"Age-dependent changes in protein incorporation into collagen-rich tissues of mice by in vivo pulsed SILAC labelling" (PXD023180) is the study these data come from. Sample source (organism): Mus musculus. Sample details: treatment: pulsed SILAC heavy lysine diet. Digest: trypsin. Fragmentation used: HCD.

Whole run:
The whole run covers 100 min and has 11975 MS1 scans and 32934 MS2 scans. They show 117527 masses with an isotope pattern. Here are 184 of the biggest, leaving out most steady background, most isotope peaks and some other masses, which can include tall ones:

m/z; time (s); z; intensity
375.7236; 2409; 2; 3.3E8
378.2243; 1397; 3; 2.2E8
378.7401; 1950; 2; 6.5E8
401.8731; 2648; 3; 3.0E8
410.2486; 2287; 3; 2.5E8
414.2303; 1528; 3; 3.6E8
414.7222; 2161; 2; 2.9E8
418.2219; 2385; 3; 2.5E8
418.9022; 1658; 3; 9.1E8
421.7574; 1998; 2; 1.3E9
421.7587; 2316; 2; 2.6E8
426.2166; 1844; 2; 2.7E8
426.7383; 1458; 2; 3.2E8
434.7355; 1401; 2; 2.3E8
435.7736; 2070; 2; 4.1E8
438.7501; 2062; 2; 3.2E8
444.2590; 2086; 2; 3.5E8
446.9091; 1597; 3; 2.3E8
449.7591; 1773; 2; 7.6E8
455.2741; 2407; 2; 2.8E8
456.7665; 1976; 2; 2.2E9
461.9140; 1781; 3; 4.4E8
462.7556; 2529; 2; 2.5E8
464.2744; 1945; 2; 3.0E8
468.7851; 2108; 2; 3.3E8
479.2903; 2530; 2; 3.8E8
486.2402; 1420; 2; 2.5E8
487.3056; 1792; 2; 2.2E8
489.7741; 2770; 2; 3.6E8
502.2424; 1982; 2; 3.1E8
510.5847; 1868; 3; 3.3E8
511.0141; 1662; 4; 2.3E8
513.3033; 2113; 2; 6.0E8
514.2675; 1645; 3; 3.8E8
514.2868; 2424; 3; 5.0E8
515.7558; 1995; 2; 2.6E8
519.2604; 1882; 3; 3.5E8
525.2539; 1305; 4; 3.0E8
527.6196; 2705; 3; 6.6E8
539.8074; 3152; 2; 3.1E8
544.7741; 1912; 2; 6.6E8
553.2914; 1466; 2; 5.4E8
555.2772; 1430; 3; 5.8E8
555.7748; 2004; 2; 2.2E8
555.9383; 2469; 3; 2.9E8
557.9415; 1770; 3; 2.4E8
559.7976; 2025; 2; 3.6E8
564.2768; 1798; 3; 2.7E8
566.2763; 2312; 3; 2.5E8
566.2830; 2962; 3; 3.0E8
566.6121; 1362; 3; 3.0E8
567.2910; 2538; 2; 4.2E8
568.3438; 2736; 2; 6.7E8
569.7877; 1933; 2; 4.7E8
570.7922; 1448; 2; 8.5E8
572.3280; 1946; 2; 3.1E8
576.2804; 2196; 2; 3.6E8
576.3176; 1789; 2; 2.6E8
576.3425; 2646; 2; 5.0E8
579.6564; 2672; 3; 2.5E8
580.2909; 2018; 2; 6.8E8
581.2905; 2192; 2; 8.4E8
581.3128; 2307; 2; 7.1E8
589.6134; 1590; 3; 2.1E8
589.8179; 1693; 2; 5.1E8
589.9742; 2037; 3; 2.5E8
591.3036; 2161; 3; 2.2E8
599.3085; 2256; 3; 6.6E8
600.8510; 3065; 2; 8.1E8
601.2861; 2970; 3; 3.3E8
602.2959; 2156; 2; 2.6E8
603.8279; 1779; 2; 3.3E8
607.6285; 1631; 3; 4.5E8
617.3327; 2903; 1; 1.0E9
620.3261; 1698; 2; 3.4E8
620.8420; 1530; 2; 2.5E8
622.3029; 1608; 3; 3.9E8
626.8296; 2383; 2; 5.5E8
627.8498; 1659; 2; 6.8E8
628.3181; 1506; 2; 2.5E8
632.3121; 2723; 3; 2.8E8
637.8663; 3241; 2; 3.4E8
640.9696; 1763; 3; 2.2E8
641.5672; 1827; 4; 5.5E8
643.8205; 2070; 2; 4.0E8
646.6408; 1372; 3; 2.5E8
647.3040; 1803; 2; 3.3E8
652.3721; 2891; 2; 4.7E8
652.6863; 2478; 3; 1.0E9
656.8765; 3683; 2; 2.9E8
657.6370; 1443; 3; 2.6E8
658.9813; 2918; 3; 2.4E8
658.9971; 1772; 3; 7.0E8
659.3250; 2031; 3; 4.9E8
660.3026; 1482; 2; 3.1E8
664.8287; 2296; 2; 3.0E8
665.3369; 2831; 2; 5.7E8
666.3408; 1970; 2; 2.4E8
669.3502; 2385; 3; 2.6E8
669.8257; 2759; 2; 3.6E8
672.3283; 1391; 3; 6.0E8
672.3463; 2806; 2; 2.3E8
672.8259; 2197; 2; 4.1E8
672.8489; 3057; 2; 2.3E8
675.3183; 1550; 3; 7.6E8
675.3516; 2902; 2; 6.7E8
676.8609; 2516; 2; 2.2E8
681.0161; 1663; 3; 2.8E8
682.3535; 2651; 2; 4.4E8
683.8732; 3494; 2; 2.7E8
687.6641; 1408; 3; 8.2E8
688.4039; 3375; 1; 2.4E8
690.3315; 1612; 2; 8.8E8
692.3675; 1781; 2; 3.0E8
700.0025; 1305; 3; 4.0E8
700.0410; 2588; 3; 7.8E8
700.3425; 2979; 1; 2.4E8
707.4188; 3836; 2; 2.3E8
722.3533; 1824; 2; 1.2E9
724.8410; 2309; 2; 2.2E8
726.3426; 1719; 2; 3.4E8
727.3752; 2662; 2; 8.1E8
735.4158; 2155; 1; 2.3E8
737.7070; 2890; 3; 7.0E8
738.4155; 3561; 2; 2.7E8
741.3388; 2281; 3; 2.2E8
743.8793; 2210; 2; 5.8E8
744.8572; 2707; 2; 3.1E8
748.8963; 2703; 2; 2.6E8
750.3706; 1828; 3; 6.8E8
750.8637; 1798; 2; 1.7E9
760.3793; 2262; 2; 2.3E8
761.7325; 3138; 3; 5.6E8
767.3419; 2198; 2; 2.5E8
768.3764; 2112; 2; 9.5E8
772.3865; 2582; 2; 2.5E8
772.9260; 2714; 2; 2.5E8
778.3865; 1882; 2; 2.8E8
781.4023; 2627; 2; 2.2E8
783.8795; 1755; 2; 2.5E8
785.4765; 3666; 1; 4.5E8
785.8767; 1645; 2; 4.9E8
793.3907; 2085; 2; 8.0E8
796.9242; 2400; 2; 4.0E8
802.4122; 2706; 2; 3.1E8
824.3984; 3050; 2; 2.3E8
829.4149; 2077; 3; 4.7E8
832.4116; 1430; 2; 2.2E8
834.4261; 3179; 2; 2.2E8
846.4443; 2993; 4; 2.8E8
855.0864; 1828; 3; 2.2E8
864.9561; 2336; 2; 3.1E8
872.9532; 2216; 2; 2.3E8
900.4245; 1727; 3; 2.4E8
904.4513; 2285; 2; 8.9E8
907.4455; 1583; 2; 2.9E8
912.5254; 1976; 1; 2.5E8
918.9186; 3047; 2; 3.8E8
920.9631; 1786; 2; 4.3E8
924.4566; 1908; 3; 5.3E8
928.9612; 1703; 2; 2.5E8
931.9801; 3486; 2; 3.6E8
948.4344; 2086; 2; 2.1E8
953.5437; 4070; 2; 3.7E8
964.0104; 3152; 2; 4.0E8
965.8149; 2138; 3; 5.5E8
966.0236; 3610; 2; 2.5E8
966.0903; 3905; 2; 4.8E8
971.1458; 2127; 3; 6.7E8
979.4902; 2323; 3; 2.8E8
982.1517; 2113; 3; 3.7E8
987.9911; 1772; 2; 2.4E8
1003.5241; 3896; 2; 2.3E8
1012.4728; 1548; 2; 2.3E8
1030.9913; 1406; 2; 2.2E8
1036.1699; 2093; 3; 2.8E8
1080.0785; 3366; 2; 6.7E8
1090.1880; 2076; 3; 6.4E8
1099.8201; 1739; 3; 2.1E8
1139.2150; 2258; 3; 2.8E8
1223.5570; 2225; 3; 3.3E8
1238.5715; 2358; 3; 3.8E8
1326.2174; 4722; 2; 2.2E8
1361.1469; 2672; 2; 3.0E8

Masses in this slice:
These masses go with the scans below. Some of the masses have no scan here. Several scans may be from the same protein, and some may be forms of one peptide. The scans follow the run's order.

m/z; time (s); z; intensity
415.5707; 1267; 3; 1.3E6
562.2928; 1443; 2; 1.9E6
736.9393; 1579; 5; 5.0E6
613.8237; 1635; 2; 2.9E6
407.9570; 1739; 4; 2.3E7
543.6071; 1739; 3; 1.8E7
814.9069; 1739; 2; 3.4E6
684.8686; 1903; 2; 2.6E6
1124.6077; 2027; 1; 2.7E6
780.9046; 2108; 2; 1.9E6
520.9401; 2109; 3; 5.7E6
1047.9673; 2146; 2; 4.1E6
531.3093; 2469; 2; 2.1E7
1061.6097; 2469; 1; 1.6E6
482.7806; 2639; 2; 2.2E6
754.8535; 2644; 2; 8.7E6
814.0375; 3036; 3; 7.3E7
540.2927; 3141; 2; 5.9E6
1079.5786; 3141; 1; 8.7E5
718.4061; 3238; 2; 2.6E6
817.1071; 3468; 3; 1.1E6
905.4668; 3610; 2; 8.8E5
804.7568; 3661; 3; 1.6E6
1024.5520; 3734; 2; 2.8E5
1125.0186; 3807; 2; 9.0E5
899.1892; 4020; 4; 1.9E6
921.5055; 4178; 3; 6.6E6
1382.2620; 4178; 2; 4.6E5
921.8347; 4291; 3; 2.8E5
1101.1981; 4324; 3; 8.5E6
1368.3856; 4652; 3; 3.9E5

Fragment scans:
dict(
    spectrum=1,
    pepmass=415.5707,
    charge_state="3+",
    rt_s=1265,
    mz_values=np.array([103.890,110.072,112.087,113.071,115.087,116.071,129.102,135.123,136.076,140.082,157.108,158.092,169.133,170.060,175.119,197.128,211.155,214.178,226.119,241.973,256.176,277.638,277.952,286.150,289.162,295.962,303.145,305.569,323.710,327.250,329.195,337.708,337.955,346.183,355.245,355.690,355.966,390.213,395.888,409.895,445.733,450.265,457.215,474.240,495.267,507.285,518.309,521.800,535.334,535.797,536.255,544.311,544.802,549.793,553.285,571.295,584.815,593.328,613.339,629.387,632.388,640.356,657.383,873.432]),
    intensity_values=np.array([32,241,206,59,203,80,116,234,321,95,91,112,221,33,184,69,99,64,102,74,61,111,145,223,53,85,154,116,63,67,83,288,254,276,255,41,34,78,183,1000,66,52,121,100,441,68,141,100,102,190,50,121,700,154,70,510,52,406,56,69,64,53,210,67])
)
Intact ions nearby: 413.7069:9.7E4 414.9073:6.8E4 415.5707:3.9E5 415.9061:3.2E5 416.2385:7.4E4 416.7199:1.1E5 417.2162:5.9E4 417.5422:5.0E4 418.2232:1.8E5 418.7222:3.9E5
Peak assignments: [(112.087, "R-NH3 immonium"), (136.076, "Y immonium"), (157.108, "y1-H2O"), (158.092, "y1-NH3"), (175.119, "y1"), (226.119, "PQ internal"), (256.176, "b2"), (277.638, "y6-NH3^2"), (286.150, "y6^2"), (289.162, "y3"), (327.250, "a3"), (329.195, "b5-NH3^2"), (337.708, "b5^2"), (346.183, "y4"), (355.245, "b3"), (355.690, "y7-NH3^2"), (409.895, "parent-NH3^3"), (445.733, "y8^2"), (450.265, "b7^2"), (457.215, "y5-NH3"), (474.240, "y5"), (495.267, "y9^2"), (507.285, "b9^2"), (518.309, "b4"), (535.797, "b10^2"), (544.802, "y10^2"), (571.295, "y6"), (657.383, "b5-NH3"), (873.432, "y8-NH3")]
Match: RVVYRPQGGGR (confidence 99%)
Source protein: Collagen alpha-1(XII) chain (Col12a1, Q60847)

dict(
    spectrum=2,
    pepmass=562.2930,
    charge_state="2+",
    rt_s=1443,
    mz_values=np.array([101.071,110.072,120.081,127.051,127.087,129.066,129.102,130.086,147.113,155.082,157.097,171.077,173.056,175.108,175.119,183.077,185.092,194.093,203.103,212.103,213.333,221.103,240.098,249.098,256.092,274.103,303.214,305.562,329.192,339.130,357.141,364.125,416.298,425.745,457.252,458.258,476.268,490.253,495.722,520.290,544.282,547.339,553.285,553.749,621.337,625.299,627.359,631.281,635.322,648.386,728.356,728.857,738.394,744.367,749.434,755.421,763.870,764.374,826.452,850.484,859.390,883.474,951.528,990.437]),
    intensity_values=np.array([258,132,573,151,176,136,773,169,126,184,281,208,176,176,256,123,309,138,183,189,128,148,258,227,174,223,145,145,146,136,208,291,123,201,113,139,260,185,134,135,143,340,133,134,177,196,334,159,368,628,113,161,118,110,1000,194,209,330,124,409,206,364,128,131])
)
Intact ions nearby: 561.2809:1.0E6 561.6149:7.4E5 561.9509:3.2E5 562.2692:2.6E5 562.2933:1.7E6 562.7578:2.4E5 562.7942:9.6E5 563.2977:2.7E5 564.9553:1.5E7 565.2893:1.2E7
Peak assignments: [(129.102, "y1-H2O"), (130.086, "y1-NH3"), (147.113, "y1"), (173.056, "b2"), (256.092, "b3-H2O"), (274.103, "b3"), (303.214, "y2"), (357.141, "b4-H2O"), (416.298, "y3"), (425.745, "y7^2"), (476.268, "y8^2"), (547.339, "y4"), (553.285, "parent-H2O^2"), (648.386, "y5"), (749.434, "y6"), (850.484, "y7"), (951.528, "y8")]
Match: GDTTTTMLRK (confidence 99%)
Source protein: Collagen alpha-1(XII) chain (Col12a1, Q60847)

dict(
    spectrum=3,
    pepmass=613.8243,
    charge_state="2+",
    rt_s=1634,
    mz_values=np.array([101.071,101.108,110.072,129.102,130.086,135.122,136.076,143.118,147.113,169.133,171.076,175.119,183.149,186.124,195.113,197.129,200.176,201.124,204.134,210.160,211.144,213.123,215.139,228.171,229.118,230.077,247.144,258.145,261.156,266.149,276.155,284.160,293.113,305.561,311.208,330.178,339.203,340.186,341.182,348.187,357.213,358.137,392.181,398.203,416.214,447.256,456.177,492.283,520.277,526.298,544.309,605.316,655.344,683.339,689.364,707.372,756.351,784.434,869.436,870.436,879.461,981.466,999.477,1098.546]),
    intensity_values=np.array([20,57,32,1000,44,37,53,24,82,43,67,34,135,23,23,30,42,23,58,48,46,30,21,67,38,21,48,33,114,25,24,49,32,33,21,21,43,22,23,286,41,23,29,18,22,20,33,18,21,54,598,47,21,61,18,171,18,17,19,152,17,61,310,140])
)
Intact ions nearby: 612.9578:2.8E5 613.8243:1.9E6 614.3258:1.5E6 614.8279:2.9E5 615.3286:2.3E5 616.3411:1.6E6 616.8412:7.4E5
Peak assignments: [(101.108, "a1"), (129.102, "y1-H2O"), (130.086, "y1-NH3"), (136.076, "Y immonium"), (147.113, "y1"), (169.133, "PV-CO internal"), (186.124, "y2-H2O"), (197.129, "PV internal"), (200.176, "a2"), (201.124, "VE-CO internal"), (204.134, "y2"), (210.160, "b2-H2O"), (211.144, "b2-NH3"), (228.171, "b2"), (229.118, "VE internal"), (261.156, "y3"), (266.149, "PVS-H2O internal"), (284.160, "PVS internal"), (293.113, "EY internal"), (330.178, "y4-H2O"), (339.203, "b3-H2O"), (340.186, "b3-NH3"), (341.182, "PVSG internal"), (348.187, "y4"), (357.213, "b3"), (392.181, "VEY internal"), (398.203, "PVSGG internal"), (447.256, "y5"), (456.177, "EYY internal"), (492.283, "a4"), (520.277, "b4"), (526.298, "y6-H2O"), (544.309, "y6"), (605.316, "parent-NH3^2"), (655.344, "a5"), (683.339, "b5"), (689.364, "y7-H2O"), (707.372, "y7"), (870.436, "y8"), (879.461, "b7"), (981.466, "y9-H2O"), (999.477, "y9"), (1098.546, "y10")]
Match: KVEYYPVSGGK (confidence 99%)
Source protein: Collagen alpha-1(XII) chain (Col12a1, Q60847)

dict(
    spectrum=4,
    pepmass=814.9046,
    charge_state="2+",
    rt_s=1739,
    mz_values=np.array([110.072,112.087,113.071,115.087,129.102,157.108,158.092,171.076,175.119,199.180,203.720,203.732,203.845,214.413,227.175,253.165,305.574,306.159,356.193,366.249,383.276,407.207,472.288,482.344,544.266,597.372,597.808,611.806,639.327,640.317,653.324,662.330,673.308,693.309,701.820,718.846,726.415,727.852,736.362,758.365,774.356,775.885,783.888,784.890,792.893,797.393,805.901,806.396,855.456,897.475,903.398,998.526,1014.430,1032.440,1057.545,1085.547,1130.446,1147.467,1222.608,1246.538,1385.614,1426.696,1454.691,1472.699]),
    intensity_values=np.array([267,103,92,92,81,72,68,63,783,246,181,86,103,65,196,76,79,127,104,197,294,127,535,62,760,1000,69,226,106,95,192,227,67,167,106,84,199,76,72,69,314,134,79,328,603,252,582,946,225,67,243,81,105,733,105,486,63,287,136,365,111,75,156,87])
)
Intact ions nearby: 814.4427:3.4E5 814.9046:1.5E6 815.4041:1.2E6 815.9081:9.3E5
Peak assignments: [(110.072, "H immonium"), (112.087, "R-NH3 immonium"), (157.108, "y1-H2O"), (158.092, "y1-NH3"), (175.119, "y1"), (199.180, "a2"), (227.175, "b2"), (306.159, "y2"), (366.249, "b3-NH3"), (383.276, "b3"), (407.207, "y3"), (482.344, "b4"), (544.266, "y4"), (597.372, "b5"), (611.806, "b10^2"), (653.324, "b11-H2O^2"), (662.330, "b11^2"), (673.308, "y5"), (693.309, "y11-NH3^2"), (701.820, "y11^2"), (718.846, "b12-H2O^2"), (726.415, "b6"), (727.852, "b12^2"), (758.365, "y12^2"), (774.356, "y6"), (805.901, "parent-H2O^2"), (806.396, "parent-NH3^2"), (855.456, "b7"), (903.398, "y7"), (1014.430, "y8-H2O"), (1032.440, "y8"), (1057.545, "a9"), (1085.547, "b9"), (1130.446, "y9-NH3"), (1147.467, "y9"), (1222.608, "b10"), (1246.538, "y10"), (1385.614, "y11-NH3"), (1426.696, "a12"), (1454.691, "b12")]
Match: ILRVDEETEHTMR (confidence 99%)
Source protein: Collagen alpha-1(XII) chain (Col12a1, Q60847)

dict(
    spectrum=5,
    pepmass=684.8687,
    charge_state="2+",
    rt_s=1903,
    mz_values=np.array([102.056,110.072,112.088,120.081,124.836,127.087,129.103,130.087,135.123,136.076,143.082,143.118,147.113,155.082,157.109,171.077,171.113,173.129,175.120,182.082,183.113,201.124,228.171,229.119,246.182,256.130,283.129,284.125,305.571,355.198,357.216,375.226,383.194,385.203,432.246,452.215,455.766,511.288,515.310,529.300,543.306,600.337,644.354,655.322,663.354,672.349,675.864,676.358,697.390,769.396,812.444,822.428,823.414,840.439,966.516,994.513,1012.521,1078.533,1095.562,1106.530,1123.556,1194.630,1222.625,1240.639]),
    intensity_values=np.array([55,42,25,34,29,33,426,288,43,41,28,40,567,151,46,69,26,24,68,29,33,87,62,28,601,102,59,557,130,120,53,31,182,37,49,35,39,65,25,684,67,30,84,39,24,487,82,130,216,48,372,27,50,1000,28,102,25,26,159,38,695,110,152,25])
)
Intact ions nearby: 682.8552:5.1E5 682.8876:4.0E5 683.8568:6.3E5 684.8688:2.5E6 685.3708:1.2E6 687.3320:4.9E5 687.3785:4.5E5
Peak assignments: [(102.056, "E immonium"), (112.088, "R-NH3 immonium"), (127.087, "PG-CO internal"), (129.103, "y1-H2O"), (130.087, "y1-NH3"), (147.113, "y1"), (155.082, "PG internal"), (173.129, "VT-CO internal"), (183.113, "VT-H2O internal"), (201.124, "VT internal"), (228.171, "y2-H2O"), (229.119, "EV internal"), (246.182, "y2"), (284.125, "PGE internal"), (357.216, "y3-H2O"), (375.226, "y3"), (383.194, "PGEV internal"), (385.203, "b6^2"), (432.246, "y4"), (452.215, "PAPGE internal"), (511.288, "y5-H2O"), (515.310, "a4"), (529.300, "y5"), (543.306, "b4"), (600.337, "y6"), (644.354, "a5"), (655.322, "b5-NH3"), (672.349, "b5"), (675.864, "parent-H2O^2"), (676.358, "parent-NH3^2"), (697.390, "y7"), (769.396, "b6"), (812.444, "a7"), (822.428, "b7-H2O"), (823.414, "b7-NH3"), (840.439, "b7"), (966.516, "a9"), (994.513, "b9"), (1012.521, "y9"), (1095.562, "a10"), (1106.530, "b10-NH3"), (1123.556, "b10"), (1194.630, "a11"), (1222.625, "b11")]
Match: RVTWEPAPGEVK (confidence 99%)
Source protein: Collagen alpha-1(XII) chain (Col12a1, Q60847)

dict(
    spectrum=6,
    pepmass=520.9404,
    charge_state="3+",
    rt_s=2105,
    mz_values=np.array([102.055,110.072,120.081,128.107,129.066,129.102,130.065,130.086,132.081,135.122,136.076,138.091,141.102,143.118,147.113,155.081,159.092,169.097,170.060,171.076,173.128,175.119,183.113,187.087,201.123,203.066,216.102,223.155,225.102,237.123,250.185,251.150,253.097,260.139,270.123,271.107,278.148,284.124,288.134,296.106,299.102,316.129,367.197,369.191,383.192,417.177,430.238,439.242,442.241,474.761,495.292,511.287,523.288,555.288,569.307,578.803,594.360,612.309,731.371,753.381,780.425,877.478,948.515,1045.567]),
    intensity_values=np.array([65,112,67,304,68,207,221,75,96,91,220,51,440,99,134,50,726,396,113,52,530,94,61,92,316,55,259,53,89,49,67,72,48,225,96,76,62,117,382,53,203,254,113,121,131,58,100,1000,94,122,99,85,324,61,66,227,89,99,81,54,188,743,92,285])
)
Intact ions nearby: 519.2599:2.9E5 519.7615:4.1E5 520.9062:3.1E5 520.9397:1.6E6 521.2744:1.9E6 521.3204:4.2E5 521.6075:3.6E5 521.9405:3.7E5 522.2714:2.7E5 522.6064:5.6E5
Peak assignments: [(102.055, "E immonium"), (129.102, "y1-H2O"), (130.086, "y1-NH3"), (136.076, "Y immonium"), (141.102, "PA-CO internal"), (147.113, "y1"), (155.081, "PG internal"), (159.092, "W immonium"), (169.097, "PA internal"), (173.128, "a2"), (183.113, "b2-H2O"), (201.123, "b2"), (260.139, "TW-CO internal"), (270.123, "TW-H2O internal"), (284.124, "PGE internal"), (288.134, "TW internal"), (316.129, "WE internal"), (367.197, "y3"), (369.191, "b3-H2O"), (383.192, "PGEV internal"), (417.177, "TWE internal"), (430.238, "y8-H2O^2"), (439.242, "y8^2"), (474.761, "y9^2"), (495.292, "y4"), (511.287, "PGEVK internal"), (523.288, "y10^2"), (578.803, "y11-H2O^2"), (594.360, "y5"), (731.371, "y13^2"), (780.425, "y7"), (877.478, "y8"), (948.515, "y9"), (1045.567, "y10")]
Match: VTWEPAPGEVKGYK (confidence 99%)
Source protein: Collagen alpha-1(XII) chain (Col12a1, Q60847)

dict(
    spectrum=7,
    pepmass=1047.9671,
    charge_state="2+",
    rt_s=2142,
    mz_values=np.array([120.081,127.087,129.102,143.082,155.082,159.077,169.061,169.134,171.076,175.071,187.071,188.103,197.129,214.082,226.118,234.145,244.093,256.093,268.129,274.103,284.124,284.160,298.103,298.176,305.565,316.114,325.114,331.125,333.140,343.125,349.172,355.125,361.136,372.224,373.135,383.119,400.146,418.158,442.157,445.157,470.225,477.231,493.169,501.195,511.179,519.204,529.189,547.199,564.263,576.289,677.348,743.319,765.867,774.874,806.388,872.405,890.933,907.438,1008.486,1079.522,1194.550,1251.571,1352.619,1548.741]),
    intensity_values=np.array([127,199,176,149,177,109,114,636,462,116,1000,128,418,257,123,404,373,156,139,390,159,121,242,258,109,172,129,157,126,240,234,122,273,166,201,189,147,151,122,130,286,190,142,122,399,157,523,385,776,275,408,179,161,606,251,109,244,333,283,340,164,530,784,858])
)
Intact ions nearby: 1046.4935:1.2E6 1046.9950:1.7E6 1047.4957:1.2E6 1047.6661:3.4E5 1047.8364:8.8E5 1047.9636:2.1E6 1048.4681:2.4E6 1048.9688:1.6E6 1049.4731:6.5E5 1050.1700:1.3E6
Peak assignments: [(129.102, "y1-H2O"), (159.077, "TG internal"), (169.061, "GE-H2O internal"), (169.134, "PV-CO internal"), (175.071, "b2"), (187.071, "GE internal"), (197.129, "PV internal"), (214.082, "b3-H2O"), (234.145, "y2"), (244.093, "QD internal"), (256.093, "SGE-H2O internal"), (274.103, "SGE internal"), (284.124, "GEP internal"), (298.103, "EGE-H2O internal"), (298.176, "PVT internal"), (316.114, "EGE internal"), (331.125, "SQD internal"), (333.140, "a4"), (343.125, "b4-H2O"), (349.172, "y3"), (361.136, "b4"), (373.135, "GEGE internal"), (400.146, "b5-H2O"), (418.158, "b5"), (470.225, "PVTGD internal"), (477.231, "y4"), (519.204, "a6"), (529.189, "b6-H2O"), (547.199, "b6"), (564.263, "y5"), (677.348, "y6"), (743.319, "b8"), (765.867, "y15-H2O^2"), (774.874, "y15^2"), (806.388, "y7"), (907.438, "y8"), (1008.486, "y9"), (1079.522, "y10"), (1194.550, "y11"), (1251.571, "y12"), (1352.619, "y13"), (1548.741, "y15")]
Match: SSGEGEPVTGDATTELSQDSK (confidence 99%)
Source protein: Collagen alpha-1(XII) chain (Col12a1, Q60847)

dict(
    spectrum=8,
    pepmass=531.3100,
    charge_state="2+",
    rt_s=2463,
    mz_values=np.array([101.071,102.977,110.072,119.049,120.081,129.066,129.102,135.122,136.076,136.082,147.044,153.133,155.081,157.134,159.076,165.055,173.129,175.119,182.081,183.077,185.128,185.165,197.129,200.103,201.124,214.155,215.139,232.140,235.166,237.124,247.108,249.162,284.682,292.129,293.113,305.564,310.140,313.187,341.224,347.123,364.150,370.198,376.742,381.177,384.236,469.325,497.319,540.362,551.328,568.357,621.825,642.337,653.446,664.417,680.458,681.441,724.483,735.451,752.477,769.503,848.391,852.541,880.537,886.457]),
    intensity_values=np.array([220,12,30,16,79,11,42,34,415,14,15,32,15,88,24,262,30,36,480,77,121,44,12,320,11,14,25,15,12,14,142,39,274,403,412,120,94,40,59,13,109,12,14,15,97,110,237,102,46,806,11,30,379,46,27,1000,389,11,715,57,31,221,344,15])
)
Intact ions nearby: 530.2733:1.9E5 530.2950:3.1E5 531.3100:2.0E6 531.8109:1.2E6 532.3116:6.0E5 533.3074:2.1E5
Peak assignments: [(101.071, "Q immonium"), (136.076, "Y immonium"), (157.134, "IA-CO internal"), (182.081, "y1"), (185.128, "IA internal"), (200.103, "AQ internal"), (249.162, "b4^2"), (284.682, "b5^2"), (292.129, "y2-H2O"), (293.113, "y2-NH3"), (310.140, "y2"), (313.187, "QIA internal"), (341.224, "b6^2"), (364.150, "y3-NH3"), (376.742, "b7^2"), (381.177, "y3"), (384.236, "b3"), (469.325, "a4"), (497.319, "b4"), (540.362, "a5"), (551.328, "b5-NH3"), (568.357, "b5"), (653.446, "a6"), (664.417, "b6-NH3"), (681.441, "b6"), (724.483, "a7"), (735.451, "b7-NH3"), (752.477, "b7"), (852.541, "a8"), (880.537, "b8")]
Match: RVQIALAQY (confidence 99%)
Source protein: Collagen alpha-1(XII) chain (Col12a1, Q60847)

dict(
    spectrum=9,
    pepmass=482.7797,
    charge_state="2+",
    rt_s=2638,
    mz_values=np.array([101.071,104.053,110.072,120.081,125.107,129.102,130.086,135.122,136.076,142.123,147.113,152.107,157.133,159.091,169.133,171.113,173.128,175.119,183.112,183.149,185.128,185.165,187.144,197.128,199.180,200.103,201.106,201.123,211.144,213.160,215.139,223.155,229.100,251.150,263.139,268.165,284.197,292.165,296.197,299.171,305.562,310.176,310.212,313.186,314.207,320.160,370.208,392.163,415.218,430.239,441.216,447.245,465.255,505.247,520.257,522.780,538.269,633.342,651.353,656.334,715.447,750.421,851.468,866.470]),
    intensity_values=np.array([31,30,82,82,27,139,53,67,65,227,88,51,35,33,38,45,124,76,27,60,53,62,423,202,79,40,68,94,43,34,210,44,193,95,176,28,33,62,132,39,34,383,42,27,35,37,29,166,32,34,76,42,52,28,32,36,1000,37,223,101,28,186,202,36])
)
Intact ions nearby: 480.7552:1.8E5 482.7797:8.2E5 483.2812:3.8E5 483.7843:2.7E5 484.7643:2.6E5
Peak assignments: [(104.053, "M immonium"), (129.102, "y1-H2O"), (130.086, "y1-NH3"), (136.076, "Y immonium"), (147.113, "y1"), (173.128, "TV-CO internal"), (183.112, "TV-H2O internal"), (183.149, "LP-CO internal"), (185.165, "VL-CO internal"), (187.144, "a2"), (197.128, "b2-H2O"), (201.106, "PM-CO internal"), (201.123, "TV internal"), (211.144, "LP internal"), (213.160, "VL internal"), (215.139, "b2"), (229.100, "PM internal"), (292.165, "y2-H2O"), (296.197, "b3-H2O"), (310.176, "y2"), (310.212, "VLP internal"), (314.207, "b3"), (392.163, "PMY internal"), (441.216, "y3"), (505.247, "LPMY internal"), (520.257, "y4-H2O"), (538.269, "y4"), (651.353, "y5"), (750.421, "y6"), (851.468, "y7")]
Match: ITVLPMYK (confidence 99%)
Source protein: Collagen alpha-1(XII) chain (Col12a1, Q60847)

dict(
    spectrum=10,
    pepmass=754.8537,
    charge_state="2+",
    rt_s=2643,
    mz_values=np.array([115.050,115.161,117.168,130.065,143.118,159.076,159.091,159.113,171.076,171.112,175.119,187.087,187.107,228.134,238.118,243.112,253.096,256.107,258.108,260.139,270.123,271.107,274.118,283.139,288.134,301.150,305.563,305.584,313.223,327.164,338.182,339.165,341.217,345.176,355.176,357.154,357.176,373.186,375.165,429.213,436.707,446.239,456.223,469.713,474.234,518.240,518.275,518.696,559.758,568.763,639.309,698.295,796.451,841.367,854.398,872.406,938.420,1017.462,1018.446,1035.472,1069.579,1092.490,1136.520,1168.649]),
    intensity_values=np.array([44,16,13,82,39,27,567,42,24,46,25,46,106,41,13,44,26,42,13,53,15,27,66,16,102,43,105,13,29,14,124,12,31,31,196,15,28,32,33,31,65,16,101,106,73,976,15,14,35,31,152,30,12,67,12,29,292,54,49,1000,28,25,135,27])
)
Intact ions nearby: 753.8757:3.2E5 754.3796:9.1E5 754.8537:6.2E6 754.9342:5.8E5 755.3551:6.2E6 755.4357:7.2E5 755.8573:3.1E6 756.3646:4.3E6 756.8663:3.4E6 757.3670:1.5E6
Peak assignments: [(159.091, "W immonium"), (159.113, "a2"), (187.107, "b2"), (256.107, "SW-H2O internal"), (260.139, "WT-CO internal"), (270.123, "WT-H2O internal"), (274.118, "SW internal"), (288.134, "WT internal"), (338.182, "y2"), (355.176, "b3-H2O"), (357.154, "SWT-H2O internal"), (373.186, "b3"), (375.165, "SWT internal"), (446.239, "a4"), (456.223, "b4-H2O"), (469.713, "y8^2"), (474.234, "b4"), (518.240, "y9^2"), (559.758, "y10-H2O^2"), (568.763, "y10^2"), (639.309, "y5"), (841.367, "y7"), (938.420, "y8"), (1017.462, "y9-H2O"), (1018.446, "y9-NH3"), (1035.472, "y9"), (1136.520, "y10")]
Match: VSWTPPSDSVDRY (confidence 99%)
Source protein: Collagen alpha-1(XII) chain (Col12a1, Q60847)

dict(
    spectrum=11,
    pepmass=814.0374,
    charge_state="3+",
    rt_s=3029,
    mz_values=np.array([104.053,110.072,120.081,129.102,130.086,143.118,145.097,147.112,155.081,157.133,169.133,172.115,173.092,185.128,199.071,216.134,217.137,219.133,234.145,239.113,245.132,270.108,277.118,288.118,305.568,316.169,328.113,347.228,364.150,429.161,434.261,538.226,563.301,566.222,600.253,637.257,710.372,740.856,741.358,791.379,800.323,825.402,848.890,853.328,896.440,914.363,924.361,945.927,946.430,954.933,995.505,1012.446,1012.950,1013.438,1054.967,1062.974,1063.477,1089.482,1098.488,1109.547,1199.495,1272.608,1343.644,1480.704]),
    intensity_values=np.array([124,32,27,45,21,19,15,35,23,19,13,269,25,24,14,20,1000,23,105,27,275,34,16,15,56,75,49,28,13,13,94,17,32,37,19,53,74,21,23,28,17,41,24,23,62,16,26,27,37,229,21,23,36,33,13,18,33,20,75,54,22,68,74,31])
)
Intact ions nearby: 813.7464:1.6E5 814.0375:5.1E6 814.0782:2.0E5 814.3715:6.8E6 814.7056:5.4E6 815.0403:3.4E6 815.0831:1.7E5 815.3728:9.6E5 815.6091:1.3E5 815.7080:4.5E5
Peak assignments: [(104.053, "M immonium"), (110.072, "H immonium"), (120.081, "F immonium"), (129.102, "y1-H2O"), (130.086, "y1-NH3"), (145.097, "AT-CO internal"), (147.112, "y1"), (155.081, "AT-H2O internal"), (157.133, "IA-CO internal"), (173.092, "AT internal"), (185.128, "IA internal"), (216.134, "y2-H2O"), (217.137, "a2"), (234.145, "y2"), (239.113, "TH internal"), (245.132, "b2"), (270.108, "ATD-H2O internal"), (277.118, "FE internal"), (288.118, "ATD internal"), (316.169, "b3"), (328.113, "DPD internal"), (347.228, "y3"), (364.150, "FES internal"), (429.161, "TDPD internal"), (434.261, "y4"), (563.301, "y5"), (566.222, "PDDTH internal"), (637.257, "PDDTHA internal"), (710.372, "y6"), (740.856, "y13^2"), (741.358, "y13^2 13C"), (791.379, "y14^2"), (825.402, "y7"), (848.890, "y15^2"), (896.440, "y8"), (945.927, "y17-H2O^2"), (946.430, "y17-H2O^2 13C"), (954.933, "y17^2"), (995.505, "y9"), (1012.446, "y18^2"), (1012.950, "y18^2 13C"), (1062.974, "y19^2"), (1063.477, "y19^2 13C"), (1089.482, "y20-H2O^2"), (1098.488, "y20^2"), (1109.547, "y10"), (1272.608, "y11"), (1343.644, "y12"), (1480.704, "y13")]
Match: MIATDPDDTHAYNVADFESLSK (confidence 99%)
Source protein: Collagen alpha-1(XII) chain (Col12a1, Q60847)

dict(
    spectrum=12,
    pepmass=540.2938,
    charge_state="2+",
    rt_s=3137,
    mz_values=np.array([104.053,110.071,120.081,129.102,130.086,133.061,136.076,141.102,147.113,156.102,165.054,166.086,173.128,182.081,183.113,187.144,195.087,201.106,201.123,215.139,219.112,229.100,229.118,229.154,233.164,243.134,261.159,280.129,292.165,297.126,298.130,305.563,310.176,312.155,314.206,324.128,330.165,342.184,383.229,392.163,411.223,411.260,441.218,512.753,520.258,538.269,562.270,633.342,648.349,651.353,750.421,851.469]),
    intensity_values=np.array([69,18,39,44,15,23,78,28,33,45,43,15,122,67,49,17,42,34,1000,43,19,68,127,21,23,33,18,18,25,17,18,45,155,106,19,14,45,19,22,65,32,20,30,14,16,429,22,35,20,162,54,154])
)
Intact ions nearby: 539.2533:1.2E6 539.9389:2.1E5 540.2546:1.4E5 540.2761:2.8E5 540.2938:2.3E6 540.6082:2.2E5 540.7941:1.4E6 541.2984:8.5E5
Against scan 9, this peptide measures about 115.03 Da heavier. Shared peaks include that scan's y1, y2, y3, y4, y5, y6 and y7. Shifted by that mass: that scan's b2 to 330.165 (b3 here).
Peak assignments: [(104.053, "M immonium"), (129.102, "y1-H2O"), (130.086, "y1-NH3"), (136.076, "Y immonium"), (147.113, "y1"), (187.144, "IT-CO internal"), (201.106, "PM-CO internal"), (201.123, "a2"), (215.139, "IT internal"), (229.100, "PM internal"), (229.118, "b2"), (292.165, "y2-H2O"), (310.176, "y2"), (312.155, "b3-H2O"), (314.206, "ITV internal"), (330.165, "b3"), (342.184, "LPM internal"), (392.163, "PMY internal"), (411.223, "b4-H2O"), (411.260, "TVLP internal"), (441.218, "y3"), (520.258, "y4-H2O"), (538.269, "y4"), (651.353, "y5"), (750.421, "y6"), (851.469, "y7")]
Match: DITVLPMYK (confidence 99%)
Source protein: Collagen alpha-1(XII) chain (Col12a1, Q60847)

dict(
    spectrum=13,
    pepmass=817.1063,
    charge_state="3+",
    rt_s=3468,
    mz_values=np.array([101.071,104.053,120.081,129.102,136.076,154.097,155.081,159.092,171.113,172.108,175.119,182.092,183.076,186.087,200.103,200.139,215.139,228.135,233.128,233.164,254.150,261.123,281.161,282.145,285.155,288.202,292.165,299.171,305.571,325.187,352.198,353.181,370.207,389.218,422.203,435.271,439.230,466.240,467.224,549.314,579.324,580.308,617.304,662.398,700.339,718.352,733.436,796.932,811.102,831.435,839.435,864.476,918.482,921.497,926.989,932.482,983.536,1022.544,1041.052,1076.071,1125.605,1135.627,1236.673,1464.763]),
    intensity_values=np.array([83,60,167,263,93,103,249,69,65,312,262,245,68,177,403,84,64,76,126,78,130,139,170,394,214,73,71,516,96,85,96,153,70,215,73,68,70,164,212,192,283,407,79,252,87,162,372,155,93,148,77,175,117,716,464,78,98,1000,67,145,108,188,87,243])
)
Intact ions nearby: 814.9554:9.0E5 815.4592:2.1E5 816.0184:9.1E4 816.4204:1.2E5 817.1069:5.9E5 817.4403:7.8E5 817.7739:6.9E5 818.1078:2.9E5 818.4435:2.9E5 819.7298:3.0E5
Peak assignments: [(101.071, "a1"), (104.053, "M immonium"), (120.081, "F immonium"), (136.076, "Y immonium"), (171.113, "AV internal"), (172.108, "a2"), (175.119, "y1"), (182.092, "b2-H2O"), (183.076, "b2-NH3"), (186.087, "AN internal"), (200.103, "b2"), (200.139, "NL-CO internal"), (215.139, "TL internal"), (228.135, "NL internal"), (233.128, "PY-CO internal"), (261.123, "PY internal"), (281.161, "b3-H2O"), (282.145, "b3-NH3"), (285.155, "VAN internal"), (288.202, "y2"), (292.165, "YK internal"), (299.171, "b3"), (325.187, "NLP internal"), (352.198, "b4-H2O"), (353.181, "b4-NH3"), (370.207, "b4"), (389.218, "PYK internal"), (435.271, "y3"), (466.240, "b5-H2O"), (467.224, "b5-NH3"), (549.314, "y4"), (579.324, "b6-H2O"), (580.308, "b6-NH3"), (617.304, "PYKGGN internal"), (662.398, "y5"), (733.436, "y6"), (796.932, "y15^2"), (811.102, "parent-H2O^3"), (839.435, "b8-H2O"), (864.476, "y7"), (918.482, "y17-NH3^2"), (921.497, "y8"), (926.989, "y17^2"), (983.536, "y18^2"), (1022.544, "y9"), (1076.071, "y20^2"), (1125.605, "y21^2"), (1135.627, "y10"), (1236.673, "y11"), (1464.763, "y14")]
Match: QAVANLPYKGGNTLTGMALNFIR (confidence 99%)
Source protein: Collagen alpha-1(XII) chain (Col12a1, Q60847)

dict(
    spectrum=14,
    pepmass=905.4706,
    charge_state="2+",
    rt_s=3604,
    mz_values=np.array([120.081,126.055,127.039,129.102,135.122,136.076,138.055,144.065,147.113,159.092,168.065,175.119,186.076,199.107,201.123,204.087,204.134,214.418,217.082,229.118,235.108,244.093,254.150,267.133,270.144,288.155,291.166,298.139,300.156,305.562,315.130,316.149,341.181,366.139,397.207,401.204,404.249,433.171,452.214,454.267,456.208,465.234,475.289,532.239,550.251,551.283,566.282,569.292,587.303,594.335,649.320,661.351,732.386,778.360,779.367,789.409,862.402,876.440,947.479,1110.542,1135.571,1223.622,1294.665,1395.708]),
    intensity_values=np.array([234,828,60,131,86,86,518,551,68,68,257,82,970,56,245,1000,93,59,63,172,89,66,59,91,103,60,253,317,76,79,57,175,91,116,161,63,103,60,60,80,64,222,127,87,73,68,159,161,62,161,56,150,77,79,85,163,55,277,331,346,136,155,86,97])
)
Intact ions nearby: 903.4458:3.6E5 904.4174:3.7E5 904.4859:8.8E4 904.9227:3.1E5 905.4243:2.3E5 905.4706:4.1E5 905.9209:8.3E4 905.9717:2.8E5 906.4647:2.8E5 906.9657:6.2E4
Peak assignments: [(129.102, "y1-H2O"), (136.076, "Y immonium"), (147.113, "y1"), (201.123, "a2"), (204.134, "y2"), (229.118, "b2"), (288.155, "a3"), (291.166, "y3"), (298.139, "b3-H2O"), (315.130, "GAGE internal"), (316.149, "b3"), (397.207, "b4-H2O"), (401.204, "EALS internal"), (404.249, "y4"), (465.234, "y11-H2O^2"), (475.289, "y5"), (569.292, "b6-H2O"), (587.303, "b6"), (661.351, "y7"), (732.386, "y8"), (789.409, "y9"), (876.440, "y10"), (947.479, "y11"), (1110.542, "y12"), (1223.622, "y13"), (1294.665, "y14"), (1395.708, "y15")]
Match: DLSVTALYASGAGEALSGK (confidence 90%)
Source protein: Collagen alpha-1(XII) chain (Col12a1, Q60847)

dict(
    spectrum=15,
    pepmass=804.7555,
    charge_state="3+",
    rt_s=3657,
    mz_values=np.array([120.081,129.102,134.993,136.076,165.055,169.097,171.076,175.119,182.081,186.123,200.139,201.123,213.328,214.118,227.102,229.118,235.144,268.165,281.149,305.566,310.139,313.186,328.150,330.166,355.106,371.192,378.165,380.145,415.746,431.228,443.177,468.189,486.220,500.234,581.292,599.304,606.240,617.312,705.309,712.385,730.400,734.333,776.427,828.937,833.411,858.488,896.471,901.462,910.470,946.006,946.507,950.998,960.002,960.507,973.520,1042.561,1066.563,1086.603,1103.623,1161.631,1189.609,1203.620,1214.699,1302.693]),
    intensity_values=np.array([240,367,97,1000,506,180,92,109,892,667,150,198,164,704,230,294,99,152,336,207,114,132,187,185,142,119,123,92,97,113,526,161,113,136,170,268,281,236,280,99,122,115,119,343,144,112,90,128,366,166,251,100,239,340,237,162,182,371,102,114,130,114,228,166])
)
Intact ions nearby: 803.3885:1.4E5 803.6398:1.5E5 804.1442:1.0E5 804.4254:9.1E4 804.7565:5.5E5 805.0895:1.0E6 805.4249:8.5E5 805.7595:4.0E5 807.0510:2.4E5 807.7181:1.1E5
Peak assignments: [(136.076, "Y immonium"), (182.081, "y1"), (186.123, "VN-CO internal"), (201.123, "a2"), (214.118, "VN internal"), (227.102, "PE internal"), (229.118, "b2"), (281.149, "y2"), (310.139, "PET-H2O internal"), (313.186, "VVN internal"), (328.150, "PET internal"), (330.166, "b3"), (378.165, "y3-NH3"), (380.145, "TDY internal"), (443.177, "PETD internal"), (500.234, "b5-H2O"), (599.304, "b6-H2O"), (606.240, "PETDY internal"), (617.312, "b6"), (705.309, "PETDYV internal"), (712.385, "b7-H2O"), (730.400, "b7"), (828.937, "b15^2"), (858.488, "b8"), (901.462, "b16-H2O^2"), (910.470, "b16^2"), (950.998, "b17-H2O^2"), (960.002, "b17^2"), (960.507, "b17^2 13C"), (973.520, "b9"), (1066.563, "b19^2"), (1086.603, "b10"), (1214.699, "b11")]
Match: LDTSTVLKDLKPETDYVVNVY (confidence 99%)
Source protein: Collagen alpha-1(XII) chain (Col12a1, Q60847)

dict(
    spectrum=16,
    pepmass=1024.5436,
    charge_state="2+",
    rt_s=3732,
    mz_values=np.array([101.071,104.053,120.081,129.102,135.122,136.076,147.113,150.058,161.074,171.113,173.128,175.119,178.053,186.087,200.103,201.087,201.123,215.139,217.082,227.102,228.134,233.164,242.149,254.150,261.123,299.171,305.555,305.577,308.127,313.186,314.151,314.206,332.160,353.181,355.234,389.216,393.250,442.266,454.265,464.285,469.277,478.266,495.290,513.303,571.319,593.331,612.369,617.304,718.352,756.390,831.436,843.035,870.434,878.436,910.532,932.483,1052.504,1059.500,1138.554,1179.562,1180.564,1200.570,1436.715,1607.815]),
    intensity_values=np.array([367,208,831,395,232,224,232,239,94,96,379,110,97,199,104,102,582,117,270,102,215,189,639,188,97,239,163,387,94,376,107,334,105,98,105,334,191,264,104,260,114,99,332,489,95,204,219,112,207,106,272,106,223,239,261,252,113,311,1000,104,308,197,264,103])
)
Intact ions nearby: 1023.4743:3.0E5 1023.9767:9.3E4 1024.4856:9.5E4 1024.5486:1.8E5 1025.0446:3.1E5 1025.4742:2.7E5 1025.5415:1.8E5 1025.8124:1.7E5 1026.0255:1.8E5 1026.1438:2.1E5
Peak assignments: [(101.071, "Q immonium"), (104.053, "M immonium"), (136.076, "Y immonium"), (150.058, "y1"), (173.128, "a2"), (201.123, "b2"), (242.149, "AVA internal"), (299.171, "QAV internal"), (308.127, "y3"), (313.186, "LQA internal"), (314.206, "b3"), (355.234, "LLQ internal"), (389.216, "PYK internal"), (442.266, "b4"), (495.290, "b5-H2O"), (513.303, "b5"), (612.369, "b6"), (617.304, "PYKGGN internal"), (878.436, "y9"), (910.532, "b9"), (1138.554, "y11"), (1436.715, "y14")]
Match: SLLQAVANLPYKGGNTLTGM (confidence 90%)
Source protein: Collagen alpha-1(XII) chain (Col12a1, Q60847)

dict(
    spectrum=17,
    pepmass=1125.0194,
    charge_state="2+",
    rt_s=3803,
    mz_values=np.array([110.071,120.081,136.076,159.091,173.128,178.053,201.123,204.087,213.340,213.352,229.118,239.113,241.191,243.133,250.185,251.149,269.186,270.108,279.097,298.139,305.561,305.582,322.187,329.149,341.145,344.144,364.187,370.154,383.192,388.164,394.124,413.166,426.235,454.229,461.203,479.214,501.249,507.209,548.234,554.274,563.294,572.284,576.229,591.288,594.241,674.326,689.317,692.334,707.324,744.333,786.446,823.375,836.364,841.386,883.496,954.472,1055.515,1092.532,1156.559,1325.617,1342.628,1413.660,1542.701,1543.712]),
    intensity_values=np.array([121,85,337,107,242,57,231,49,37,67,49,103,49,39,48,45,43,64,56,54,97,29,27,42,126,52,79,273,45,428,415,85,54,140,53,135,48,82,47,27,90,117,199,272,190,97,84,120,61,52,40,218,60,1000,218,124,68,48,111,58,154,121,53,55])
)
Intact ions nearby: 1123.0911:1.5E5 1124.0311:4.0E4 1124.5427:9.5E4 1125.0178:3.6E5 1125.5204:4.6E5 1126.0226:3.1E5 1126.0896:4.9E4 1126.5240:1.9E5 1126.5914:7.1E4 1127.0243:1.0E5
Peak assignments: [(110.071, "H immonium"), (136.076, "Y immonium"), (173.128, "a2"), (201.123, "b2"), (229.118, "DI internal"), (239.113, "HT internal"), (243.133, "IE internal"), (251.149, "IH internal"), (270.108, "PGD internal"), (279.097, "YD internal"), (322.187, "AIH internal"), (341.145, "PGDA internal"), (344.144, "DDI internal"), (364.187, "b3"), (370.154, "y3-H2O"), (383.192, "LPGD internal"), (388.164, "y3"), (394.124, "YDD internal"), (454.229, "PGDAI internal"), (461.203, "b4-H2O"), (479.214, "b4"), (501.249, "y4"), (507.209, "LYDD internal"), (554.274, "y5-H2O"), (572.284, "y5"), (576.229, "b5-H2O"), (591.288, "PGDAIH internal"), (594.241, "b5"), (689.317, "b6-H2O"), (707.324, "b6"), (744.333, "y7"), (823.375, "y8-H2O"), (836.364, "b7"), (841.386, "y8"), (954.472, "y9"), (1055.515, "y10"), (1156.559, "y11"), (1342.628, "y13"), (1413.660, "y14"), (1542.701, "y15"), (1543.712, "y15 13C")]
Match: SLYDDIEAGETTLPGDAIHTM (confidence 99%)
Source protein: Collagen alpha-1(XII) chain (Col12a1, Q60847)

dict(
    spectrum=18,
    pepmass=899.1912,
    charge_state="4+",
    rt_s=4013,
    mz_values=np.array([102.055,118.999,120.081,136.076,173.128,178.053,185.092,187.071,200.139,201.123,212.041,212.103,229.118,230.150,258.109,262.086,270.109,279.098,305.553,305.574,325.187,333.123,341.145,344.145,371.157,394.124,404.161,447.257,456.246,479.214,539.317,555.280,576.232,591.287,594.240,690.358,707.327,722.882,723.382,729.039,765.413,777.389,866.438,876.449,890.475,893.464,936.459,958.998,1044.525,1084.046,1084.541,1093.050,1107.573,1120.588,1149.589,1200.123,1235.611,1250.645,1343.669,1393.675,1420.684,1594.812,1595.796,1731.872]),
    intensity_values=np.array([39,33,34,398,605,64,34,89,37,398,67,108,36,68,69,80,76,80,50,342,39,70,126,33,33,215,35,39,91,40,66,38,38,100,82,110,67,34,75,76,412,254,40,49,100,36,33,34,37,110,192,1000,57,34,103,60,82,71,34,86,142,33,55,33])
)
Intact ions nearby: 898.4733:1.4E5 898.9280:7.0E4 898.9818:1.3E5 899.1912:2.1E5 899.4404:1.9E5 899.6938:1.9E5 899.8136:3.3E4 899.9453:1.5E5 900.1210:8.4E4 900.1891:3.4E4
Peak assignments: [(102.055, "E immonium"), (136.076, "Y immonium"), (173.128, "a2"), (187.071, "GE internal"), (201.123, "b2"), (229.118, "DI internal"), (230.150, "TK internal"), (258.109, "EAG internal"), (270.109, "PGD internal"), (279.098, "YD internal"), (341.145, "PGDA internal"), (344.145, "DDI internal"), (394.124, "YDD internal"), (456.246, "PETK internal"), (479.214, "b4"), (539.317, "y4"), (576.232, "b5-H2O"), (591.287, "PGDAIH internal"), (594.240, "b5"), (707.327, "b6"), (729.039, "y19^3"), (765.413, "y6"), (866.438, "y14^2"), (876.449, "y7-NH3"), (893.464, "y7"), (1044.525, "y18^2"), (1084.046, "y19-H2O^2"), (1084.541, "y19-NH3^2"), (1093.050, "y19^2"), (1120.588, "y9"), (1149.589, "y20^2"), (1200.123, "y21^2"), (1250.645, "y22^2"), (1343.669, "y24^2"), (1594.812, "y13"), (1731.872, "y14")]
Match: SLYDDIEAGETTLPGDAIHTMIENLQPETKYK at M+1 (confidence 99%)
Source protein: Collagen alpha-1(XII) chain (Col12a1, Q60847)

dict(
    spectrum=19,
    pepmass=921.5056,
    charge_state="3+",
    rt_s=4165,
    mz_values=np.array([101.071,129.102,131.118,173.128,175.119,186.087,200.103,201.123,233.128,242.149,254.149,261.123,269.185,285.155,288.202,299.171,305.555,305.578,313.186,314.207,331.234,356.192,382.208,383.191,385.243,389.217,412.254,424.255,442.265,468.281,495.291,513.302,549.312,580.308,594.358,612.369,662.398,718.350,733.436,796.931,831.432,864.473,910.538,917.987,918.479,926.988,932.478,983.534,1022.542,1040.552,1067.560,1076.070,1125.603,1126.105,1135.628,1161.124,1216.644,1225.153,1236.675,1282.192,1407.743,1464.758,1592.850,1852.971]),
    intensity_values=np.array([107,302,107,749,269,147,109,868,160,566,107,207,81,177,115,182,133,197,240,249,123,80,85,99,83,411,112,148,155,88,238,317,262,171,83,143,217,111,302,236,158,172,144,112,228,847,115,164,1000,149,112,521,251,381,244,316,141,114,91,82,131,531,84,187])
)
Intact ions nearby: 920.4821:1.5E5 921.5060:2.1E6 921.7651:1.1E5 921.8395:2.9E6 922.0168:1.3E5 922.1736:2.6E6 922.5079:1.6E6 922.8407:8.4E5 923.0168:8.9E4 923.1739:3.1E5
Against scan 13, the neutral mass is about 313.20 Da heavier. The peaks in common include that scan's y10, y11, y14, y15^2, y17^2, y18^2, y20^2 and y21^2. Shifted by that mass: scan 13's b2 to 513.302 (b5 here), b3 to 612.369 (b6 here).
Peak assignments: [(101.071, "Q immonium"), (173.128, "a2"), (175.119, "y1"), (186.087, "AN internal"), (200.103, "QA internal"), (201.123, "b2"), (233.128, "PY-CO internal"), (242.149, "LQ internal"), (261.123, "PY internal"), (285.155, "VAN internal"), (288.202, "y2"), (299.171, "QAV internal"), (313.186, "LQA internal"), (314.207, "b3"), (356.192, "AVAN internal"), (389.217, "PYK internal"), (412.254, "LQAV internal"), (424.255, "b4-H2O"), (442.265, "b4"), (495.291, "b5-H2O"), (513.302, "b5"), (549.312, "y4"), (594.358, "b6-H2O"), (612.369, "b6"), (662.398, "y5"), (733.436, "y6"), (796.931, "y15^2"), (864.473, "y7"), (910.538, "b9"), (917.987, "y17-H2O^2"), (918.479, "y17-NH3^2"), (926.988, "y17^2"), (983.534, "y18^2"), (1022.542, "y9"), (1040.552, "y19^2"), (1067.560, "y20-NH3^2"), (1076.070, "y20^2"), (1125.603, "y21^2"), (1126.105, "y21^2 13C"), (1135.628, "y10"), (1161.124, "y22^2"), (1216.644, "y23-NH3^2"), (1225.153, "y23^2"), (1236.675, "y11"), (1407.743, "y13"), (1464.758, "y14"), (1592.850, "y15"), (1852.971, "y17")]
Match: SLLQAVANLPYKGGNTLTGMALNFIR (confidence 99%)
Source protein: Collagen alpha-1(XII) chain (Col12a1, Q60847)

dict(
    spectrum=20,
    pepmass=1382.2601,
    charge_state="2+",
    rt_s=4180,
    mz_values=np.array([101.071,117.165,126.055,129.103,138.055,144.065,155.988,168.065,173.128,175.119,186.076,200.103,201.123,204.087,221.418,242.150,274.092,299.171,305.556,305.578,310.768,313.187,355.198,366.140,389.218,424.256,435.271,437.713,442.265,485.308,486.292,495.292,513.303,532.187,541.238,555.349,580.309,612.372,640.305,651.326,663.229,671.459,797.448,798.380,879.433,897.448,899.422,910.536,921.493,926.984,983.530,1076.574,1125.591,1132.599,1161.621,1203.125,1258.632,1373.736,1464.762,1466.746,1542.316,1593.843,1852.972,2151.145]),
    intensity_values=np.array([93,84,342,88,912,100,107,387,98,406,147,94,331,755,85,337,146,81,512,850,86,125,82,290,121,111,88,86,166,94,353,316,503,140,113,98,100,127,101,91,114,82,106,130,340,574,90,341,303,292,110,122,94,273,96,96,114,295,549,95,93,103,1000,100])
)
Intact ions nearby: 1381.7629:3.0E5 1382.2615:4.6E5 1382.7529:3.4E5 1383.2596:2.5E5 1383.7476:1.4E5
Peak assignments: [(101.071, "Q immonium"), (173.128, "a2"), (175.119, "y1"), (201.123, "b2"), (242.150, "AVA internal"), (299.171, "QAV internal"), (313.187, "LQA internal"), (389.218, "PYK internal"), (424.256, "b4-H2O"), (435.271, "y3"), (442.265, "b4"), (485.308, "a5"), (495.292, "b5-H2O"), (513.303, "b5"), (612.372, "b6"), (797.448, "b8"), (910.536, "b9"), (921.493, "y8"), (926.984, "y17^2"), (983.530, "y18^2"), (1464.762, "y14"), (1852.972, "y17"), (2151.145, "y20")]
Match: SLLQAVANLPYKGGNTLTGMALNFIR at M+1 (confidence 90%)
Source protein: Collagen alpha-1(XII) chain (Col12a1, Q60847)

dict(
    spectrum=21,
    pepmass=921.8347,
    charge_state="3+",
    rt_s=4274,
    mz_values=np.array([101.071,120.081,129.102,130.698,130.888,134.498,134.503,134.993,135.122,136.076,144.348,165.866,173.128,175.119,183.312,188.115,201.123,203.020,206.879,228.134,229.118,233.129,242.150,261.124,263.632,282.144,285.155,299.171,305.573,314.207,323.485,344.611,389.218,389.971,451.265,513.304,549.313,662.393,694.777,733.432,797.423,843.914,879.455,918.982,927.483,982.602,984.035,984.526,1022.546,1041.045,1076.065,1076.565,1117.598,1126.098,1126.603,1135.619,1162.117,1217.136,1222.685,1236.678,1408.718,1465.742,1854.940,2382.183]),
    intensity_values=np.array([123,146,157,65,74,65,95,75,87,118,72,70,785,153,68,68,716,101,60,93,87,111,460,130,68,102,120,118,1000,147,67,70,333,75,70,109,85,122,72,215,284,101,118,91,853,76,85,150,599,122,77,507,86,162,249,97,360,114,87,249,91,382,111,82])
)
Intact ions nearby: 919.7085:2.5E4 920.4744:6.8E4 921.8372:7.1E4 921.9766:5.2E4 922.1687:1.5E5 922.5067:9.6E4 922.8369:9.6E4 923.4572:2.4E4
Against scan 19, this peptide measures about 0.99 Da heavier. The peaks in common include that scan's b5, y1, y4, y5, y6, y9, y10 and y11. Moved by the same mass, divided by the ion's charge: scan 19's y13 to 1408.718, y14 to 1465.742, y15^2 to 797.423, y17^2 to 927.483, y18^2 to 984.035.
Peak assignments: [(101.071, "Q immonium"), (120.081, "F immonium"), (136.076, "Y immonium"), (173.128, "a2"), (175.119, "y1"), (201.123, "b2"), (228.134, "NL internal"), (233.129, "PY-CO internal"), (242.150, "LQ internal"), (261.124, "PY internal"), (285.155, "VAN internal"), (299.171, "QAV internal"), (314.207, "b3"), (389.218, "PYK internal"), (513.304, "b5"), (549.313, "y4"), (662.393, "y5"), (733.432, "y6"), (797.423, "y15^2"), (927.483, "y17^2"), (984.035, "y18^2"), (1022.546, "y9"), (1041.045, "y19^2"), (1076.565, "y20^2"), (1126.098, "y21^2"), (1126.603, "y21^2 13C"), (1135.619, "y10"), (1217.136, "y23-NH3^2"), (1236.678, "y11"), (1408.718, "y13"), (1465.742, "y14")]
Match: SLLQAVANLPYKGGN(deam)TLTGMALNFIR (confidence 98%)
Source protein: Collagen alpha-1(XII) chain (Col12a1, Q60847)

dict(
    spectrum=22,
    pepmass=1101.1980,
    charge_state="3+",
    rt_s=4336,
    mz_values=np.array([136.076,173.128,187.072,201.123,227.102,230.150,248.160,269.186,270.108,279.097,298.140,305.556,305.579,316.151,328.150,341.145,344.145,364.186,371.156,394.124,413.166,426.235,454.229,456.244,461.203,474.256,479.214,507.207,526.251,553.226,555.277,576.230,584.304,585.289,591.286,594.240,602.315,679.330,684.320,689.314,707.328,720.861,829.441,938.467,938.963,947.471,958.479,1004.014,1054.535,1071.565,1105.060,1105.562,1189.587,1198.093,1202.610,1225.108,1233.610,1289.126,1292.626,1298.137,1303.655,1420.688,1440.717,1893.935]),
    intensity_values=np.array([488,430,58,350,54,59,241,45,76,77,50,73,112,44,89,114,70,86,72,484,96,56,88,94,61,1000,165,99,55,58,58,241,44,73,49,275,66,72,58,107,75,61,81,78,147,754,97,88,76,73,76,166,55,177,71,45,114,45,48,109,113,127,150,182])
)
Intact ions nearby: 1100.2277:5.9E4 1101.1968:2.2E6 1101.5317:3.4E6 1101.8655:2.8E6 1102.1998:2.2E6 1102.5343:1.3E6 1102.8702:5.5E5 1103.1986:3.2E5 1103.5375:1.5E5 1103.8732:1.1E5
Against scan 17, the neutral mass is about 1052.55 Da heavier. Shared peaks include scan 17's b2, b3, b4, b5 and b6. Shifted by that mass: that scan's y3 to 1440.717 (y12 here), y8 to 1893.935 (y17 here).
Peak assignments: [(136.076, "Y immonium"), (173.128, "a2"), (187.072, "GE internal"), (201.123, "b2"), (227.102, "PE internal"), (230.150, "y2-H2O"), (248.160, "y2"), (270.108, "PGD internal"), (279.097, "YD internal"), (328.150, "PET internal"), (341.145, "PGDA internal"), (344.145, "DDI internal"), (364.186, "b3"), (394.124, "YDD internal"), (454.229, "PGDAI internal"), (456.244, "y4-H2O"), (461.203, "b4-H2O"), (474.256, "y4"), (479.214, "b4"), (507.207, "LYDD internal"), (576.230, "b5-H2O"), (584.304, "y5-H2O"), (585.289, "y5-NH3"), (591.286, "PGDAIH internal"), (594.240, "b5"), (602.315, "y5"), (679.330, "a6"), (689.314, "b6-H2O"), (707.328, "b6"), (720.861, "y12^2"), (829.441, "y7"), (938.467, "y17-H2O^2"), (938.963, "y17-NH3^2"), (947.471, "y17^2"), (958.479, "y8"), (1004.014, "y18^2"), (1054.535, "y19^2"), (1071.565, "y9"), (1105.060, "y20^2"), (1105.562, "y20^2 13C"), (1189.587, "y22-NH3^2"), (1198.093, "y22^2"), (1202.610, "y10"), (1225.108, "y23-NH3^2"), (1233.610, "y23^2"), (1289.126, "y24-H2O^2"), (1298.137, "y24^2"), (1303.655, "y11"), (1440.717, "y12"), (1893.935, "y17")]
Match: SLYDDIEAGETTLPGDAIHTMIENLQPETK (confidence 99%)
Source protein: Collagen alpha-1(XII) chain (Col12a1, Q60847)

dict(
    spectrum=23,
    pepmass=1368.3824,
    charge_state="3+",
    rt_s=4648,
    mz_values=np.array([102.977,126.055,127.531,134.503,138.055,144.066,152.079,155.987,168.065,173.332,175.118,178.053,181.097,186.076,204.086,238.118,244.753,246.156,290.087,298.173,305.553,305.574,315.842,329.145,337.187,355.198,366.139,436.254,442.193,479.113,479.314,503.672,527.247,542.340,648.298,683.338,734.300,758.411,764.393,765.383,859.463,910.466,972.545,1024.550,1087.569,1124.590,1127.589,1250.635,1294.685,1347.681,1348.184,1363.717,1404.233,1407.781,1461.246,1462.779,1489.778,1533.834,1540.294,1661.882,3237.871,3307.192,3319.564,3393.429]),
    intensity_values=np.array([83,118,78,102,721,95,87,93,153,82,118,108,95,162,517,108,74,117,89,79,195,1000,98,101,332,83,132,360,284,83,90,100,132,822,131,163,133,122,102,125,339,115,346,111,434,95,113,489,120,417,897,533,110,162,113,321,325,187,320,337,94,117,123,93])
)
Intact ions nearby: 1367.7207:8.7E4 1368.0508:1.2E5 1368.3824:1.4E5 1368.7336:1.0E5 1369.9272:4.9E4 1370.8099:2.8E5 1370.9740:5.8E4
Peak assignments: [(175.118, "y1"), (246.156, "y2"), (298.173, "PTV internal"), (329.145, "VND internal"), (337.187, "b4-H2O"), (355.198, "b4"), (436.254, "b5-H2O"), (527.247, "PTVND internal"), (542.340, "y5"), (683.338, "b7"), (758.411, "y7"), (764.393, "b8-H2O"), (765.383, "b8-NH3"), (859.463, "y8"), (910.466, "b9"), (972.545, "y9"), (1087.569, "y10"), (1124.590, "b11"), (1250.635, "y11"), (1294.685, "b13"), (1348.184, "y24^2"), (1363.717, "y12"), (1407.781, "b14"), (1461.246, "y26^2"), (1462.779, "y13"), (1489.778, "y27^2"), (1533.834, "y14"), (1540.294, "y28^2"), (1661.882, "y15")]
Match: VGPTVNDVQLTGLLPN(deam)TEYEVTVQAVLYDLTSEPAKAR at M+1 (confidence 85%)
Source protein: Collagen alpha-1(XII) chain (Col12a1, Q60847)

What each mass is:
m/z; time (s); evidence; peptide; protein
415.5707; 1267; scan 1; RVVYRPQGGGR; Col12a1
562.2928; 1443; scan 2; GDTTTTMLRK; Col12a1
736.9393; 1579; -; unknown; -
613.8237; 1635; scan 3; KVEYYPVSGGK; Col12a1
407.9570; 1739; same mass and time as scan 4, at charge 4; ILRVDEETEHTMR; Col12a1
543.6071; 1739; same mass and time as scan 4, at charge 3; ILRVDEETEHTMR; Col12a1
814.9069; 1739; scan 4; ILRVDEETEHTMR; Col12a1
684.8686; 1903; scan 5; RVTWEPAPGEVK; Col12a1
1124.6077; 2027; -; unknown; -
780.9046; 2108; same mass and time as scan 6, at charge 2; VTWEPAPGEVKGYK; Col12a1
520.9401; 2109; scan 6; VTWEPAPGEVKGYK; Col12a1
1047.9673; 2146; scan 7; SSGEGEPVTGDATTELSQDSK; Col12a1
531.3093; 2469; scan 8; RVQIALAQY; Col12a1
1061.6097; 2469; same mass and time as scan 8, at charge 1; RVQIALAQY; Col12a1
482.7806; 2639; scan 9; ITVLPMYK; Col12a1
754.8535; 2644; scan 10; VSWTPPSDSVDRY; Col12a1
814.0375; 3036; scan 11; MIATDPDDTHAYNVADFESLSK; Col12a1
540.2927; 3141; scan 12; DITVLPMYK; Col12a1
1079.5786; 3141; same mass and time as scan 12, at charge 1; DITVLPMYK; Col12a1
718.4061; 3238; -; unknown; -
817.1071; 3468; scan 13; QAVANLPYKGGNTLTGMALNFIR; Col12a1
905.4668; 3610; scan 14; DLSVTALYASGAGEALSGK; Col12a1
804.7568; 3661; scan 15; LDTSTVLKDLKPETDYVVNVY; Col12a1
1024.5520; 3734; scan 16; SLLQAVANLPYKGGNTLTGM; Col12a1
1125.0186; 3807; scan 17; SLYDDIEAGETTLPGDAIHTM; Col12a1
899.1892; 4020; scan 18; SLYDDIEAGETTLPGDAIHTMIENLQPETKYK at M+1; Col12a1
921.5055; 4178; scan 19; SLLQAVANLPYKGGNTLTGMALNFIR; Col12a1
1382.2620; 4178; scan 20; SLLQAVANLPYKGGNTLTGMALNFIR at M+1; Col12a1
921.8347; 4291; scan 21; SLLQAVANLPYKGGN(deam)TLTGMALNFIR; Col12a1
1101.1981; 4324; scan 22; SLYDDIEAGETTLPGDAIHTMIENLQPETK; Col12a1
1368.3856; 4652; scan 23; VGPTVNDVQLTGLLPN(deam)TEYEVTVQAVLYDLTSEPAKAR at M+1; Col12a1

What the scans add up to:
- Scans 1, 2, 3, 4, 5, 6, 7, 8, 9, 10, 11, 12, 13, 14, 15, 16, 17, 18, 19, 20, 21, 22 and 23: 21 peptides of Collagen alpha-1(XII) chain (Col12a1, Q60847). These scans cover residues 863-872, 880-898, 941-972, 980-1013, 1027-1037, 1062-1070, 1104-1118, 1235-1243, 1261-1286, 1345-1366, 1403-1426, 1435-1455 and 1523-1560 of its 3120 residues.